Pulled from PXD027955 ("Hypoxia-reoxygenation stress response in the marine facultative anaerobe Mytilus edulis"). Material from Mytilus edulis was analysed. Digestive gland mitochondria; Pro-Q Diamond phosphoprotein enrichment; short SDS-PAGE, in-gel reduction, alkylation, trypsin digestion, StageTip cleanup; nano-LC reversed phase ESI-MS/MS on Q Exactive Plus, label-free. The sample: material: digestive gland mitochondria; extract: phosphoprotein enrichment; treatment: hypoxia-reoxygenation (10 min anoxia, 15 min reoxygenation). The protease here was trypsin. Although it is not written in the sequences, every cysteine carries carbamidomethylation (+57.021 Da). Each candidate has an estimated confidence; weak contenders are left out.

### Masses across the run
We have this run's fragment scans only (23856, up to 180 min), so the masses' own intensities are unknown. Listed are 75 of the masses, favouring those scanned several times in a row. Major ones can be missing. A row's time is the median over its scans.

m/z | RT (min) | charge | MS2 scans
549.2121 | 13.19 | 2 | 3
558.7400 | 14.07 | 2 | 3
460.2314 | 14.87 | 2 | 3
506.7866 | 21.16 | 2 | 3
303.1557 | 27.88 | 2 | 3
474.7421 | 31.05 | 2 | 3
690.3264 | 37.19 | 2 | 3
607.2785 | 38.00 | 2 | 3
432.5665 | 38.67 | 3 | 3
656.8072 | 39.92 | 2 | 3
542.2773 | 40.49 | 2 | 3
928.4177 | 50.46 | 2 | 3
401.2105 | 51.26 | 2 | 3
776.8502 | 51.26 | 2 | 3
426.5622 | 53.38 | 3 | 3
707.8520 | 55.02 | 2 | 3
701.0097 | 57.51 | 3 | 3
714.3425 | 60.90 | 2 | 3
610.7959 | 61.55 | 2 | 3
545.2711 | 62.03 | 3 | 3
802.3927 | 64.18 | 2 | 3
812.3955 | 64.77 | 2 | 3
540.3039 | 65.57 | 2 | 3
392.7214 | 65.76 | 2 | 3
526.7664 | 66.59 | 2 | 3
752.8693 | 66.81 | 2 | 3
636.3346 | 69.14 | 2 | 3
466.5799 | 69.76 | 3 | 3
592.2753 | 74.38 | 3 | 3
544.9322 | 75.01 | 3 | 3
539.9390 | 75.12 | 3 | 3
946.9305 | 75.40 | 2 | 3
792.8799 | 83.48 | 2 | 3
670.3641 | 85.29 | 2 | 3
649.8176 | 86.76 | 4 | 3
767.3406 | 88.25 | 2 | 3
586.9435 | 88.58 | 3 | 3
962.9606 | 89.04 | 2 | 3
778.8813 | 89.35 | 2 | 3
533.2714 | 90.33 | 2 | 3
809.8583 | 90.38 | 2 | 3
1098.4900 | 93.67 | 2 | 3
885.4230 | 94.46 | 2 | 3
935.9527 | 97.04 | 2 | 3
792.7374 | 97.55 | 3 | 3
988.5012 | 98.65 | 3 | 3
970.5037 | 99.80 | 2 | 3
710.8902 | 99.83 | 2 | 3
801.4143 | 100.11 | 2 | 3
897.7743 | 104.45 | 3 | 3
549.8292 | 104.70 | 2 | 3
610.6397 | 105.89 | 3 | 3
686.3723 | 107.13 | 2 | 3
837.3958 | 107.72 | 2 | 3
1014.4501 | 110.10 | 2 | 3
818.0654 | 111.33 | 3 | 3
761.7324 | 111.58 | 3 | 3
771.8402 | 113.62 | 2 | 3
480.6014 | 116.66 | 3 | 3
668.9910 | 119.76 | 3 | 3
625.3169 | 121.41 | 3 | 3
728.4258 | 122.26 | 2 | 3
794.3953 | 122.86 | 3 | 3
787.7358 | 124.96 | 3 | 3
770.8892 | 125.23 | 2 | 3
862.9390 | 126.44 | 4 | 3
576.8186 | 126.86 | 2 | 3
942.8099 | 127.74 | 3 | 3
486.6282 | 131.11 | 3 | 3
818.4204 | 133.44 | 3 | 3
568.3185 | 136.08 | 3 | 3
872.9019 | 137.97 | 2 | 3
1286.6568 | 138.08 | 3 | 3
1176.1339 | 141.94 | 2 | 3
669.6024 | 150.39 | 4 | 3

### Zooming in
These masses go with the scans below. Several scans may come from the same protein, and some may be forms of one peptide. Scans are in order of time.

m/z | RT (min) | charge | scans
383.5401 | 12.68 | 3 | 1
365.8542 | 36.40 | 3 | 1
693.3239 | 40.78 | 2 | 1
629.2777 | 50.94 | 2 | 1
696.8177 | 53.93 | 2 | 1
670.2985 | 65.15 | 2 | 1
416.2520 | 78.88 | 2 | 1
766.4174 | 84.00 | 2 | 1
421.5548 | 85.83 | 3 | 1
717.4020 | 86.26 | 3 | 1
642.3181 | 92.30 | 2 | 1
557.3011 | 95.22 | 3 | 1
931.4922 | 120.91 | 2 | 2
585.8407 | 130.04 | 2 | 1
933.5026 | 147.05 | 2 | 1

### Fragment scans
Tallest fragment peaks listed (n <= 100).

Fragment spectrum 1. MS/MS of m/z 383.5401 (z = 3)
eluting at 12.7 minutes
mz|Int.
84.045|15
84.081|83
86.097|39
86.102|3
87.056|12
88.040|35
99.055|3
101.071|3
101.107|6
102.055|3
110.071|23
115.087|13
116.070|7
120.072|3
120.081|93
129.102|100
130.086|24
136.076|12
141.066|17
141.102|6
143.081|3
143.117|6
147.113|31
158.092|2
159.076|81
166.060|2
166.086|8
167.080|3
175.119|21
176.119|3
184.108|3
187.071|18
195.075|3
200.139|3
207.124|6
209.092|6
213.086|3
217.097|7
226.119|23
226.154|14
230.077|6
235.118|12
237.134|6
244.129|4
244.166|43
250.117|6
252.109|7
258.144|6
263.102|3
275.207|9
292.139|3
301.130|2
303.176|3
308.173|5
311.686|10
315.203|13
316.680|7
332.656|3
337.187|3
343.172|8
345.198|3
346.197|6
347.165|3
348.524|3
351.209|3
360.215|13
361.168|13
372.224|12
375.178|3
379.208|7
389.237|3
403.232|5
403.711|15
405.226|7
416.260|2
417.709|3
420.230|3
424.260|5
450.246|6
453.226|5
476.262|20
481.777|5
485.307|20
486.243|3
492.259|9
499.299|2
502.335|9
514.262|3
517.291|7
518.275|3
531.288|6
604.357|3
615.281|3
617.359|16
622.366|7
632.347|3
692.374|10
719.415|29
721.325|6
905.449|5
Sequence: DADKPHGIAPK
Confidence: 99%
Protein: AIF1 (MEDL_35695, A0A8S3SW58)
Peak assignments:
m/z 147.113: y1 +K
m/z 244.166: y2 +P
m/z 315.203: y3 +A
m/z 485.307: y5 +GI
m/z 622.366: y6 +H
m/z 311.686: y6 2+
m/z 719.415: y7 +P
m/z 360.215: y7 2+
m/z 424.260: y8 2+ +K
m/z 481.777: y9 2+ +D
m/z 517.291: y10 2+ +A
m/z 345.198: y10 3+
m/z 187.071: b2 +DA
m/z 332.656: b6 2+
m/z 721.325: b7 +G
m/z 361.168: b7 2+
m/z 417.709: b8 2+ +I
m/z 905.449: b9 +A
m/z 453.226: b9 2+
m/z 129.102: y1-H2O
m/z 130.086: y1-NH3
m/z 226.154: y2-H2O
m/z 303.176: y6-NH3 2+
m/z 88.040: a1
m/z 159.076: a2
m/z 292.139: int. PHG
m/z 308.173: int. HGI
m/z 379.208: int. HGIA
m/z 405.226: int. PHGI
m/z 476.262: int. PHGIA
m/z 84.081: imm. K-NH3
m/z 86.097: imm. L/I
m/z 101.107: imm. K
m/z 110.071: imm. H

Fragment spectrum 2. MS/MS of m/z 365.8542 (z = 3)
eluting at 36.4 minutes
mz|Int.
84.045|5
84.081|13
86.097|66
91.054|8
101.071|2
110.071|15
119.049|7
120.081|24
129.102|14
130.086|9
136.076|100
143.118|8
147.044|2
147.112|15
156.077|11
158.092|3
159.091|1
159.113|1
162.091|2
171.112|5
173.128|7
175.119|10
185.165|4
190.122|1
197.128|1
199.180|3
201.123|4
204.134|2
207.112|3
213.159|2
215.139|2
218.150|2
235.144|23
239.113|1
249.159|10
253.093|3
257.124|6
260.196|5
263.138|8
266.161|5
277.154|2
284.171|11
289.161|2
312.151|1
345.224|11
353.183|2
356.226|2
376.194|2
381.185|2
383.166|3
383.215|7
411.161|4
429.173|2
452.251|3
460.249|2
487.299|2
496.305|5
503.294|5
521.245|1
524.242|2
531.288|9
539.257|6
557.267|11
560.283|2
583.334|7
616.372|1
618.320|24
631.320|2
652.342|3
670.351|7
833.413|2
Sequence: YVYLGTDHK
Confidence: 99%
Protein: Sema domain-containing protein (MEDL_48311, A0A8S3TZ98)
Peak assignments:
m/z 147.112: y1 +K
m/z 284.171: y2 +H
m/z 557.267: y5 +GTD
m/z 670.351: y6 +L
m/z 833.413: y7 +Y
m/z 263.138: b2 +YV
m/z 129.102: y1-H2O
m/z 130.086: y1-NH3
m/z 266.161: y2-H2O
m/z 381.185: y3-H2O
m/z 539.257: y5-H2O
m/z 652.342: y6-H2O
m/z 235.144: a2
m/z 143.118: int. LG-CO
m/z 171.112: int. LG
m/z 249.159: int. YL-CO
m/z 253.093: int. DH
m/z 277.154: int. YL
m/z 411.161: int. GTDH
m/z 84.081: imm. K-NH3
m/z 86.097: imm. L/I
m/z 110.071: imm. H
m/z 136.076: imm. Y

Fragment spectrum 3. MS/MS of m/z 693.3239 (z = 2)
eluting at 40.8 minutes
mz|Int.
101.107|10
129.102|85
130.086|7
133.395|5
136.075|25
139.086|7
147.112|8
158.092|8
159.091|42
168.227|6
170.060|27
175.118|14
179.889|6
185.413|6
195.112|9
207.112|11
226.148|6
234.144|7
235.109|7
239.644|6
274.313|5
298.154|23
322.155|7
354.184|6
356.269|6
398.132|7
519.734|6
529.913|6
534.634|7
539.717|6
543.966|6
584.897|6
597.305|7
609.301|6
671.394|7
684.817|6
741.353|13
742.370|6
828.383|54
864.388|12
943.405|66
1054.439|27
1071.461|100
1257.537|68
Sequence: KWQDSGSSFSTR
Confidence: 99%
Protein: C2H2-type domain-containing protein (MEDL_7417, A0A8S3QA88)
Peak assignments:
m/z 175.118: y1 +R
m/z 597.305: y5
m/z 741.353: y7 +GS
m/z 828.383: y8 +S
m/z 943.405: y9 +D
m/z 1071.461: y10 +Q
m/z 1257.537: y11 +W
m/z 158.092: y1-NH3
m/z 1054.439: y10-NH3
m/z 298.154: b2-NH3
m/z 101.107: a1
m/z 684.817: precursor-NH3 2+
m/z 207.112: int. SF-CO
m/z 235.109: int. SF
m/z 159.091: imm. W

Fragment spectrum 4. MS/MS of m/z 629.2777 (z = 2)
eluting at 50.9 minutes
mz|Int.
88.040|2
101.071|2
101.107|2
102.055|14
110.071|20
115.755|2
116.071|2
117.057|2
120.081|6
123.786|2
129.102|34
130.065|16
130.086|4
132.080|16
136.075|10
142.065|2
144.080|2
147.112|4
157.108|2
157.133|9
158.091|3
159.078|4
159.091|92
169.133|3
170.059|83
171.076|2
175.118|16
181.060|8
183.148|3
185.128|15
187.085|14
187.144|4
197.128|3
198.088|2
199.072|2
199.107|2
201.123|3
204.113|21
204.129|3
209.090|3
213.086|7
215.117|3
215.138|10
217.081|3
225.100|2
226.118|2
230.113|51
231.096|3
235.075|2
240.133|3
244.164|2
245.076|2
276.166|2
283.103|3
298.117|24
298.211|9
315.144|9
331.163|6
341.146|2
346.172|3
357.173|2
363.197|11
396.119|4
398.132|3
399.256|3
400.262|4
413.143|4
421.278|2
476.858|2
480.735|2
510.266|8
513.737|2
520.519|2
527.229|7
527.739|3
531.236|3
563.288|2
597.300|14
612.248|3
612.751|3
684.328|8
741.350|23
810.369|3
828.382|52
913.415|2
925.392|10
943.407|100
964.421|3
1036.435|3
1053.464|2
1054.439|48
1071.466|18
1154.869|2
Relative to scan 3, this peptide measures about 128.09 Da lighter. Recurring here: scan 3's y1, y5, y7, y8, y9 and y10.
Sequence: WQDSGSSFSTR
Confidence: 99%
Protein: C2H2-type domain-containing protein (MEDL_7417, A0A8S3QA88)
Peak assignments:
m/z 175.118: y1 +R
m/z 276.166: y2 +T
m/z 363.197: y3 +S
m/z 510.266: y4 +F
m/z 597.300: y5 +S
m/z 684.328: y6 +S
m/z 741.350: y7 +G
m/z 828.382: y8 +S
m/z 943.407: y9 +D
m/z 1071.466: y10 +Q
m/z 315.144: b2 +WQ
m/z 157.108: y1-H2O
m/z 158.091: y1-NH3
m/z 346.172: y3-NH3
m/z 810.369: y8-H2O
m/z 925.392: y9-H2O
m/z 1053.464: y10-H2O
m/z 1054.439: y10-NH3
m/z 527.229: y10-H2O 2+
m/z 298.117: b2-NH3
m/z 413.143: b3-NH3
m/z 88.040: imm. D
m/z 101.071: imm. Q
m/z 120.081: imm. F
m/z 159.091: imm. W

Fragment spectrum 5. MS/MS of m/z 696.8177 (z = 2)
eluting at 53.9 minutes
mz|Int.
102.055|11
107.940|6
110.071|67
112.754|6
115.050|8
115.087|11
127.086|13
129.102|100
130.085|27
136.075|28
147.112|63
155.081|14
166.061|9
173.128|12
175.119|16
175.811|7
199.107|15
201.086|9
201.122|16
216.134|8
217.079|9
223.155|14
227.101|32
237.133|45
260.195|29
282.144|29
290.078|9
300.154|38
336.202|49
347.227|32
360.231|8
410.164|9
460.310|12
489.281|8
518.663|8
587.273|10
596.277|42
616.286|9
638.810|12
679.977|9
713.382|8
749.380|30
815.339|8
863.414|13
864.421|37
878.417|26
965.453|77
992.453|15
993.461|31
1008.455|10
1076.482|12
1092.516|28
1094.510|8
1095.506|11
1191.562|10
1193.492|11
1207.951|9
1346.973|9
Sequence: SGGPESECEISIK
Confidence: 99%
Protein: P-type Cu(+) transporter (MEDL_5641, A0A8S3Q6R1)
Peak assignments:
m/z 147.112: y1 +K
m/z 260.195: y2 +I
m/z 347.227: y3 +S
m/z 460.310: y4 +I
m/z 749.380: y6 +CE
m/z 878.417: y7 +E
m/z 965.453: y8 +S
m/z 1094.510: y9 +E
m/z 1191.562: y10 +P
m/z 596.277: y10 2+
m/z 129.102: y1-H2O
m/z 130.085: y1-NH3
m/z 1076.482: y9-H2O
m/z 587.273: y10-H2O 2+
m/z 410.164: b5-H2O
m/z 102.055: imm. E

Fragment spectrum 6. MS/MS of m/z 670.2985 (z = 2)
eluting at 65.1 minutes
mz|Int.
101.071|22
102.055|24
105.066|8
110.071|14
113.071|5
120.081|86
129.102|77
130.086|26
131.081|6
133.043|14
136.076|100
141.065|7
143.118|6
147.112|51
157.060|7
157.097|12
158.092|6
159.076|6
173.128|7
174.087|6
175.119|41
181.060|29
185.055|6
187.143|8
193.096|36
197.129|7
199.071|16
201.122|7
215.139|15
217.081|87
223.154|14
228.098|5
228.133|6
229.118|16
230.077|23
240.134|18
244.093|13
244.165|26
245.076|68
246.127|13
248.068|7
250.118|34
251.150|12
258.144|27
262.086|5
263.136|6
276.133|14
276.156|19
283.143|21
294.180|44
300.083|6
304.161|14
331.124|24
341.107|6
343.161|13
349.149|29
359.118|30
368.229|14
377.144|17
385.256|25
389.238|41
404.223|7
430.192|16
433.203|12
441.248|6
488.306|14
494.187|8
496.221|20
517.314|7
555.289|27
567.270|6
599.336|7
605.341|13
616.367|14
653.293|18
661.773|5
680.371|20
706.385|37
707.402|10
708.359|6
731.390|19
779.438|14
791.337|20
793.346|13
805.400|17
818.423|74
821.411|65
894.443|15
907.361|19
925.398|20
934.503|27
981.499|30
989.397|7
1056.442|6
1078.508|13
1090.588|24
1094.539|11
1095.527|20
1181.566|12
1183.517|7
Sequence: DENYSDQVLEK
Confidence: 90%
Protein: Transmembrane protein 192 (MEDL_18397, A0A8S3RA95)
Peak assignments:
m/z 147.112: y1 +K
m/z 276.156: y2 +E
m/z 389.238: y3 +L
m/z 488.306: y4 +V
m/z 616.367: y5 +Q
m/z 731.390: y6 +D
m/z 818.423: y7 +S
m/z 1095.527: y9 +NY
m/z 245.076: b2 +DE
m/z 359.118: b3 +N
m/z 129.102: y1-H2O
m/z 130.086: y1-NH3
m/z 258.144: y2-H2O
m/z 599.336: y5-NH3
m/z 1078.508: y9-NH3
m/z 341.107: b3-H2O
m/z 217.081: a2
m/z 331.124: a3
m/z 343.161: int. DQV
m/z 430.192: int. SDQV
m/z 494.187: int. ENYS
m/z 101.071: imm. Q
m/z 102.055: imm. E
m/z 136.076: imm. Y

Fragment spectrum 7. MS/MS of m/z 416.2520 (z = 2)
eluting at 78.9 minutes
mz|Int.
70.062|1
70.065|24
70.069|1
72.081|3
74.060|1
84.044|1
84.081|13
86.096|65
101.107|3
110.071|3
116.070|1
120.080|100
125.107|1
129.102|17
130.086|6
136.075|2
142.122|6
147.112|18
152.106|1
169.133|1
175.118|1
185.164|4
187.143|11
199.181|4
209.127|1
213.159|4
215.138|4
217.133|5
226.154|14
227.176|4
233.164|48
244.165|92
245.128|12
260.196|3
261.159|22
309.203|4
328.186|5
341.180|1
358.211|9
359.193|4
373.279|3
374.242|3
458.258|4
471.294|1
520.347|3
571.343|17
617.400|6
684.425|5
Sequence: FLLVDPK
Confidence: 99%
Protein: Sema domain-containing protein (MEDL_48311, A0A8S3TZ98)
Peak assignments:
m/z 147.112: y1 +K
m/z 244.165: y2 +P
m/z 359.193: y3 +D
m/z 458.258: y4 +V
m/z 571.343: y5 +L
m/z 684.425: y6 +L
m/z 261.159: b2 +FL
m/z 374.242: b3 +L
m/z 129.102: y1-H2O
m/z 130.086: y1-NH3
m/z 226.154: y2-H2O
m/z 341.180: y3-H2O
m/z 233.164: a2
m/z 185.164: int. LV-CO
m/z 199.181: int. LL-CO
m/z 213.159: int. LV
m/z 227.176: int. LL
m/z 328.186: int. LVD
m/z 70.065: imm. P
m/z 72.081: imm. V
m/z 84.081: imm. K-NH3
m/z 86.096: imm. L/I
m/z 101.107: imm. K
m/z 120.080: imm. F

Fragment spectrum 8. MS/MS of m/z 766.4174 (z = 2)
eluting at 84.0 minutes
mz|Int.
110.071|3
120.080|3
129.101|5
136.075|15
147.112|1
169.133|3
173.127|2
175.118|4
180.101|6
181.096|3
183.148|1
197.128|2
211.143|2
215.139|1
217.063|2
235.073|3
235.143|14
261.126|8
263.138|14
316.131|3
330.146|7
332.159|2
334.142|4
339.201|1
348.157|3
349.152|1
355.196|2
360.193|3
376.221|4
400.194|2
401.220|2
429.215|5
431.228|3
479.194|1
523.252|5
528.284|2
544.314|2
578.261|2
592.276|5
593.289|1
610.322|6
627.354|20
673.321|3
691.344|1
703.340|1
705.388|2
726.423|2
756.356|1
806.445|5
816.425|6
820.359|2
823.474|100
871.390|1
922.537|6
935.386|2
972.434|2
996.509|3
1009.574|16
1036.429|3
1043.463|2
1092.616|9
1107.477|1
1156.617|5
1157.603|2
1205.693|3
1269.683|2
Sequence: unidentified

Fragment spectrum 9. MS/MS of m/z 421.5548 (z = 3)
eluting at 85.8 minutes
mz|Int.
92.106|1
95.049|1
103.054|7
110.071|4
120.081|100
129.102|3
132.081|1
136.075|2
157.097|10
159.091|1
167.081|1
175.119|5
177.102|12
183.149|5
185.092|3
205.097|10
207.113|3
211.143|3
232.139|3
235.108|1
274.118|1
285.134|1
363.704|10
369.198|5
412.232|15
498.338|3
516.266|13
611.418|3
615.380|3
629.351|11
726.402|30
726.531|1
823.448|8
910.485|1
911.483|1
Sequence: FGFSPPLFHGR picked at isotope +1
Confidence: 90%
Protein: Acyltransferase (MEDL_33992, A0A8S3SR36)
Peak assignments:
m/z 175.119: y1 +R
m/z 232.139: y2 +G
m/z 369.198: y3 +H
m/z 516.266: y4 +F
m/z 629.351: y5 +L
m/z 726.402: y6 +P
m/z 363.704: y6 2+
m/z 823.448: y7 +P
m/z 412.232: y7 2+
m/z 910.485: y8 +S
m/z 205.097: b2 +FG
m/z 177.102: a2
m/z 157.097: int. SP-CO
m/z 167.081: int. SP-H2O
m/z 183.149: int. PL-CO
m/z 185.092: int. SP
m/z 207.113: int. FS-CO
m/z 211.143: int. PL
m/z 235.108: int. FS
m/z 285.134: int. FH
m/z 110.071: imm. H
m/z 120.081: imm. F
m/z 911.483: y8 13C

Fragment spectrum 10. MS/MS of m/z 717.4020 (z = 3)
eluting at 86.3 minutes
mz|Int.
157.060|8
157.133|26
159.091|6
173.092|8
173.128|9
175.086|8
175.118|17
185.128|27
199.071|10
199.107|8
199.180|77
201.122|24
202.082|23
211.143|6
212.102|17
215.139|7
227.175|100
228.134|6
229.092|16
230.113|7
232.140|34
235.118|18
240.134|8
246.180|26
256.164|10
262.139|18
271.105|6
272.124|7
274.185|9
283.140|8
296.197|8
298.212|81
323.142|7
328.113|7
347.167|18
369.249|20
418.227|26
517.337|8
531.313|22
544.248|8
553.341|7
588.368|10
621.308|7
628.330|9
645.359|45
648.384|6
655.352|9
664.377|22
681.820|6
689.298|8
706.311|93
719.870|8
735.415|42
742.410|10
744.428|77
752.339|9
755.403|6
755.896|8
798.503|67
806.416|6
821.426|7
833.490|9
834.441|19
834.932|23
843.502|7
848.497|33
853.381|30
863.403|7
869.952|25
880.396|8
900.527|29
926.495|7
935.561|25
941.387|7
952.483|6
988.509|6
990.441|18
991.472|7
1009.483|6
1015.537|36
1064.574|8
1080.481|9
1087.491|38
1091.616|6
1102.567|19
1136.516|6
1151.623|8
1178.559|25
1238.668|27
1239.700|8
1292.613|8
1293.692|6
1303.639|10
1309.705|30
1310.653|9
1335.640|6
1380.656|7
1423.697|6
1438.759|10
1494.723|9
Sequence: LLAIAGTAEASSEHPIASAIVK picked at isotope +1
Confidence: 99%
Protein: P-type Cu(+) transporter (MEDL_5641, A0A8S3Q6R1)
Peak assignments:
m/z 246.180: y2 +VK
m/z 517.337: y5 +SAI
m/z 588.368: y6 +A
m/z 798.503: y8 +PI
m/z 935.561: y9 +H
m/z 1151.623: y11 +SE
m/z 1238.668: y12 +S
m/z 1309.705: y13 +A
m/z 655.352: y13 2+
m/z 1438.759: y14 +E
m/z 719.870: y14 2+
m/z 755.403: y15 2+ +A
m/z 834.441: y17 2+ +GT
m/z 869.952: y18 2+ +A
m/z 926.495: y19 2+ +I
m/z 227.175: b2 +LL
m/z 298.212: b3 +A
m/z 199.180: a2
m/z 212.102: int. AGT-H2O
m/z 230.113: int. AGT
m/z 256.164: int. AIA
m/z 272.124: int. AEA
m/z 369.249: int. LAIA

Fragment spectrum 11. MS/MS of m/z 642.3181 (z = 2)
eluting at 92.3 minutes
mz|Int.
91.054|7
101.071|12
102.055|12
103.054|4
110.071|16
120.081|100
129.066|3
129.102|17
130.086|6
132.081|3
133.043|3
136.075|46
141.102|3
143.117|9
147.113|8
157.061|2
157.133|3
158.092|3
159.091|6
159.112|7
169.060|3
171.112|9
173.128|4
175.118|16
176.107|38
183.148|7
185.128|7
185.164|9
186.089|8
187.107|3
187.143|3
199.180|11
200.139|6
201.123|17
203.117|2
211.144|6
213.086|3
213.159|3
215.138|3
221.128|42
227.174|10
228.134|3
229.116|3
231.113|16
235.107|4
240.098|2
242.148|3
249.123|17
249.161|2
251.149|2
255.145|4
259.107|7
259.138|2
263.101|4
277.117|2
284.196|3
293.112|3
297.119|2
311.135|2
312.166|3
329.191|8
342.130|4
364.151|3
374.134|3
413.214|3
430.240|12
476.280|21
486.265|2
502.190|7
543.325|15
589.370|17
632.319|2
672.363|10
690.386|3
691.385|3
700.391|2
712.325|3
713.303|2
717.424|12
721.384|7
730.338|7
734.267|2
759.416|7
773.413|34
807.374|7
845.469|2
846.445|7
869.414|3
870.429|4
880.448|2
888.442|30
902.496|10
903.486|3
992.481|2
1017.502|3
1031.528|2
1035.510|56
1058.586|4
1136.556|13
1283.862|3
Sequence: FTFDTEITGPR
Confidence: 99%
Protein: P-type Cu(+) transporter (MEDL_5641, A0A8S3Q6R1)
Peak assignments:
m/z 175.118: y1 +R
m/z 329.191: y3 +GP
m/z 430.240: y4 +T
m/z 543.325: y5 +I
m/z 672.363: y6 +E
m/z 773.413: y7 +T
m/z 888.442: y8 +D
m/z 1035.510: y9 +F
m/z 1136.556: y10 +T
m/z 249.123: b2 +FT
m/z 158.092: y1-NH3
m/z 255.145: y2-NH3
m/z 312.166: y3-NH3
m/z 413.214: y4-NH3
m/z 870.429: y8-H2O
m/z 1017.502: y9-H2O
m/z 231.113: b2-H2O
m/z 221.128: a2
m/z 187.143: int. IT-CO
m/z 215.138: int. IT
m/z 235.107: int. FD-CO
m/z 263.101: int. FD
m/z 364.151: int. TFD
m/z 102.055: imm. E
m/z 120.081: imm. F

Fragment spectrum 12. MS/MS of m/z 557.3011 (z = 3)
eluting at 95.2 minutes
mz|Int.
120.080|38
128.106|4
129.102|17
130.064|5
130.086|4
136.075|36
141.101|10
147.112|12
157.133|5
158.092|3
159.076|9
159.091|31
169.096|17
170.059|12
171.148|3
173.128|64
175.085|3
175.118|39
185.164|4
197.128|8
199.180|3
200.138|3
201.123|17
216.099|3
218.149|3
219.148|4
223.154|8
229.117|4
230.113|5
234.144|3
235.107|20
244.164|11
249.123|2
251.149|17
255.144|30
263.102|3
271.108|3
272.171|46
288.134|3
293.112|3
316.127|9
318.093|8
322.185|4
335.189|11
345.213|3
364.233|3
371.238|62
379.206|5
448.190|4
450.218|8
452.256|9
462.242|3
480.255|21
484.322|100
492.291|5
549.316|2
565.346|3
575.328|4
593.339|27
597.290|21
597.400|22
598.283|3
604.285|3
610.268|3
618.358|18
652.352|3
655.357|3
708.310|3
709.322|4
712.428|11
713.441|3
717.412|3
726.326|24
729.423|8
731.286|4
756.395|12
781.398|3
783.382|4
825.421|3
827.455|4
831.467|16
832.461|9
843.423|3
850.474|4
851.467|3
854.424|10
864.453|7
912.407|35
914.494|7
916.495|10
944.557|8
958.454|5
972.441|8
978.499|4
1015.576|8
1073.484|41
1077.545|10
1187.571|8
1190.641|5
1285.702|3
Sequence: TGALHLYSDDLLVPR
Confidence: 99%
Protein: Choice-of-anchor I domain-containing protein (MEDL_38090, A0A8S3SZC2)
Peak assignments:
m/z 175.118: y1 +R
m/z 272.171: y2 +P
m/z 371.238: y3 +V
m/z 484.322: y4 +L
m/z 597.400: y5 +L
m/z 712.428: y6 +D
m/z 827.455: y7 +D
m/z 914.494: y8 +S
m/z 1077.545: y9 +Y
m/z 1190.641: y10 +L
m/z 159.076: b2 +TG
m/z 230.113: b3 +A
m/z 480.255: b5 +LH
m/z 593.339: b6 +L
m/z 756.395: b7 +Y
m/z 843.423: b8 +S
m/z 958.454: b9 +D
m/z 1073.484: b10 +D
m/z 158.092: y1-NH3
m/z 255.144: y2-NH3
m/z 655.357: y11-H2O 2+
m/z 462.242: b5-H2O
m/z 575.328: b6-H2O
m/z 825.421: b8-H2O
m/z 452.256: a5
m/z 565.346: a6
m/z 197.128: int. VP
m/z 201.123: int. DL-CO
m/z 223.154: int. LH-CO
m/z 229.117: int. DL
m/z 251.149: int. LH
m/z 318.093: int. SDD
m/z 322.185: int. ALH
m/z 364.233: int. LHL
m/z 379.206: int. GALH
m/z 136.075: imm. Y

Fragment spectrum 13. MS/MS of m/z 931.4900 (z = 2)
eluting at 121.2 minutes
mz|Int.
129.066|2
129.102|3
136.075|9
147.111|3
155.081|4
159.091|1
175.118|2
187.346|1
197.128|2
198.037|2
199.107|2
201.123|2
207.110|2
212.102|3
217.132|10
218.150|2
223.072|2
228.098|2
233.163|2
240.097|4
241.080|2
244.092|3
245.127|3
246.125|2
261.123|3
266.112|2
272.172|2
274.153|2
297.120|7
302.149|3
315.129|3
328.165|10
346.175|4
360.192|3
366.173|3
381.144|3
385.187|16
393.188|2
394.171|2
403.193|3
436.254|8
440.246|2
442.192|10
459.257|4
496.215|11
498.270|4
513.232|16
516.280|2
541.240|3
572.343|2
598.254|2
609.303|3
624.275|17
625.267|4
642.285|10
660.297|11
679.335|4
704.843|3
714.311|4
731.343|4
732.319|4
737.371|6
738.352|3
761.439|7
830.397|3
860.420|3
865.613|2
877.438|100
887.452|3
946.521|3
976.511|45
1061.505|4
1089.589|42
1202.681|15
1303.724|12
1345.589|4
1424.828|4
Sequence: EQGPFTLIVPTNEAFAK
Confidence: 99%
Protein: FAS1 domain-containing protein (MEDL_61336, A0A8S3UVK6)
Peak assignments:
m/z 147.111: y1 +K
m/z 218.150: y2 +A
m/z 436.254: y4 +AF
m/z 679.335: y6 +NE
m/z 877.438: y8 +PT
m/z 976.511: y9 +V
m/z 1089.589: y10 +I
m/z 1202.681: y11 +L
m/z 1303.724: y12 +T
m/z 315.129: b3 +EQG
m/z 660.297: b6 +PFT
m/z 129.102: y1-H2O
m/z 201.123: y2-NH3
m/z 860.420: y8-NH3
m/z 240.097: b2-H2O
m/z 241.080: b2-NH3
m/z 297.120: b3-H2O
m/z 394.171: b4-H2O
m/z 541.240: b5-H2O
m/z 642.285: b6-H2O
m/z 155.081: int. GP
m/z 197.128: int. VP
m/z 199.107: int. PT
m/z 217.132: int. PF-CO
m/z 244.092: int. NE
m/z 245.127: int. PF
m/z 302.149: int. GPF
m/z 328.165: int. PFT-H2O
m/z 346.175: int. PFT
m/z 403.193: int. GPFT
m/z 442.192: int. PTNE
m/z 459.257: int. PFTL
m/z 513.232: int. PTNEA
m/z 572.343: int. PFTLI

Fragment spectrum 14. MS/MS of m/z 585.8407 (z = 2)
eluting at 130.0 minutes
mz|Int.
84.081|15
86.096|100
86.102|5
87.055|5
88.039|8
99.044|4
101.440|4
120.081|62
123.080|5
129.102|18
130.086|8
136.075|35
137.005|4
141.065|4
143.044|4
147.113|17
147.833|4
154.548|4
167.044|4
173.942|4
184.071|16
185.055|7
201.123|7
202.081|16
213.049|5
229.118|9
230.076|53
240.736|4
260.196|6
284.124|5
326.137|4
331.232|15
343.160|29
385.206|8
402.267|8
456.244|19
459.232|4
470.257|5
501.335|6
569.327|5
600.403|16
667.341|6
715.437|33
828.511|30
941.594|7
Sequence: NDLLDVVAAIK
Confidence: 99%
Protein: P-type Cu(+) transporter (MEDL_5641, A0A8S3Q6R1)
Peak assignments:
m/z 147.113: y1 +K
m/z 260.196: y2 +I
m/z 331.232: y3 +A
m/z 402.267: y4 +A
m/z 501.335: y5 +V
m/z 600.403: y6 +V
m/z 715.437: y7 +D
m/z 828.511: y8 +L
m/z 941.594: y9 +L
m/z 230.076: b2 +ND
m/z 343.160: b3 +L
m/z 456.244: b4 +L
m/z 129.102: y1-H2O
m/z 130.086: y1-NH3
m/z 213.049: b2-NH3
m/z 326.137: b3-NH3
m/z 87.055: a1
m/z 202.081: a2
m/z 201.123: int. DL-CO
m/z 229.118: int. DL
m/z 385.206: int. DVVA
m/z 84.081: imm. K-NH3
m/z 86.096: imm. L/I
m/z 88.039: imm. D

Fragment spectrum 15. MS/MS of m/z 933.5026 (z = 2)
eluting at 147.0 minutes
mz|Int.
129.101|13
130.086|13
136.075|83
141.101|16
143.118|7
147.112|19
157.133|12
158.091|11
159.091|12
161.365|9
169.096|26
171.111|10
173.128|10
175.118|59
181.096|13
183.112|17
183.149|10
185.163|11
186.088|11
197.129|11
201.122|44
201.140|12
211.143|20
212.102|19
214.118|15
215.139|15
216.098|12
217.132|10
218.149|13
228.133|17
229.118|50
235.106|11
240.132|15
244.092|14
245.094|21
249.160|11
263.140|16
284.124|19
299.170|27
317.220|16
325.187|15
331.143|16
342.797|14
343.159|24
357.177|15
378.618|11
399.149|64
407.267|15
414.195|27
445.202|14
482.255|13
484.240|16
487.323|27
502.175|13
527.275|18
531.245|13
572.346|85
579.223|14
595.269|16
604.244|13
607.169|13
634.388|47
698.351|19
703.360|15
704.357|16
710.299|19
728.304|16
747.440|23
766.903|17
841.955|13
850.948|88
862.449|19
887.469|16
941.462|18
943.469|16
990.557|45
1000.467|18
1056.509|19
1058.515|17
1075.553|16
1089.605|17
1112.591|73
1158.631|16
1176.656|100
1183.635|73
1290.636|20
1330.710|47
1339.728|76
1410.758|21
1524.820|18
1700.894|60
Sequence: IDINAYSVNEIFGLGLK
Confidence: 99%
Protein: Choice-of-anchor I domain-containing protein (MEDL_38090, A0A8S3SZC2)
Peak assignments:
m/z 147.112: y1 +K
m/z 317.220: y3 +GL
m/z 487.323: y5 +GL
m/z 634.388: y6 +F
m/z 990.557: y9 +NEI
m/z 1176.656: y11 +SV
m/z 1339.728: y12 +Y
m/z 1410.758: y13 +A
m/z 1524.820: y14 +N
m/z 229.118: b2 +ID
m/z 527.275: b5 +INA
m/z 129.101: y1-H2O
m/z 130.086: y1-NH3
m/z 1158.631: y11-H2O
m/z 201.122: a2
m/z 228.133: int. GLG
m/z 299.170: int. INA
m/z 343.159: int. DIN
m/z 357.177: int. NEI
m/z 414.195: int. DINA
m/z 136.075: imm. Y

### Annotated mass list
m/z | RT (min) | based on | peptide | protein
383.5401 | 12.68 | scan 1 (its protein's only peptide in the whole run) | DADKPHGIAPK | AIF1 (A0A8S3SW58) (rests on one peptide)
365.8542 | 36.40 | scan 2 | YVYLGTDHK | Sema domain-containing protein (A0A8S3TZ98)
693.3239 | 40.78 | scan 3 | KWQDSGSSFSTR | C2H2-type domain-containing protein (A0A8S3QA88)
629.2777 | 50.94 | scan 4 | WQDSGSSFSTR | C2H2-type domain-containing protein (A0A8S3QA88)
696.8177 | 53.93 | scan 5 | SGGPESECEISIK | P-type Cu(+) transporter (A0A8S3Q6R1)
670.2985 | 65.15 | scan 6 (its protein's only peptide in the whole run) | DENYSDQVLEK | Transmembrane protein 192 (A0A8S3RA95) (rests on one peptide)
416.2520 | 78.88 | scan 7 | FLLVDPK | Sema domain-containing protein (A0A8S3TZ98)
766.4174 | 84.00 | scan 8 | no label | -
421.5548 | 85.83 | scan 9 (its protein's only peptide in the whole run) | FGFSPPLFHGR picked at isotope +1 | Acyltransferase (A0A8S3SR36) (rests on one peptide)
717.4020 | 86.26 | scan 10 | LLAIAGTAEASSEHPIASAIVK picked at isotope +1 | P-type Cu(+) transporter (A0A8S3Q6R1)
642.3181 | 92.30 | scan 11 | FTFDTEITGPR | P-type Cu(+) transporter (A0A8S3Q6R1)
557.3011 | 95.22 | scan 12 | TGALHLYSDDLLVPR | Choice-of-anchor I domain-containing protein (A0A8S3SZC2)
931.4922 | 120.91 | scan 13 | EQGPFTLIVPTNEAFAK | FAS1 domain-containing protein (A0A8S3UVK6)
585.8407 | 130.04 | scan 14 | NDLLDVVAAIK | P-type Cu(+) transporter (A0A8S3Q6R1)
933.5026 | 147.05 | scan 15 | IDINAYSVNEIFGLGLK | Choice-of-anchor I domain-containing protein (A0A8S3SZC2)

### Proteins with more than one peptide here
- Scans 2 and 7: 2 peptides of Sema domain-containing protein (MEDL_48311, A0A8S3TZ98). These scans cover residues 65-71 and 488-496 of its 740 residues.
- Scans 3 and 4: 2 peptides of C2H2-type domain-containing protein (MEDL_7417, A0A8S3QA88). These scans cover residues 953-964 of its 988 residues.
- Scans 5, 10, 11 and 14: 4 peptides of P-type Cu(+) transporter (MEDL_5641, A0A8S3Q6R1). These scans cover residues 290-302, 596-606, 1019-1040 and 1319-1329 of its 1473 residues.
- Scans 12 and 15: 2 peptides of Choice-of-anchor I domain-containing protein (MEDL_38090, A0A8S3SZC2). These scans cover residues 792-808 and 1011-1025 of its 1648 residues.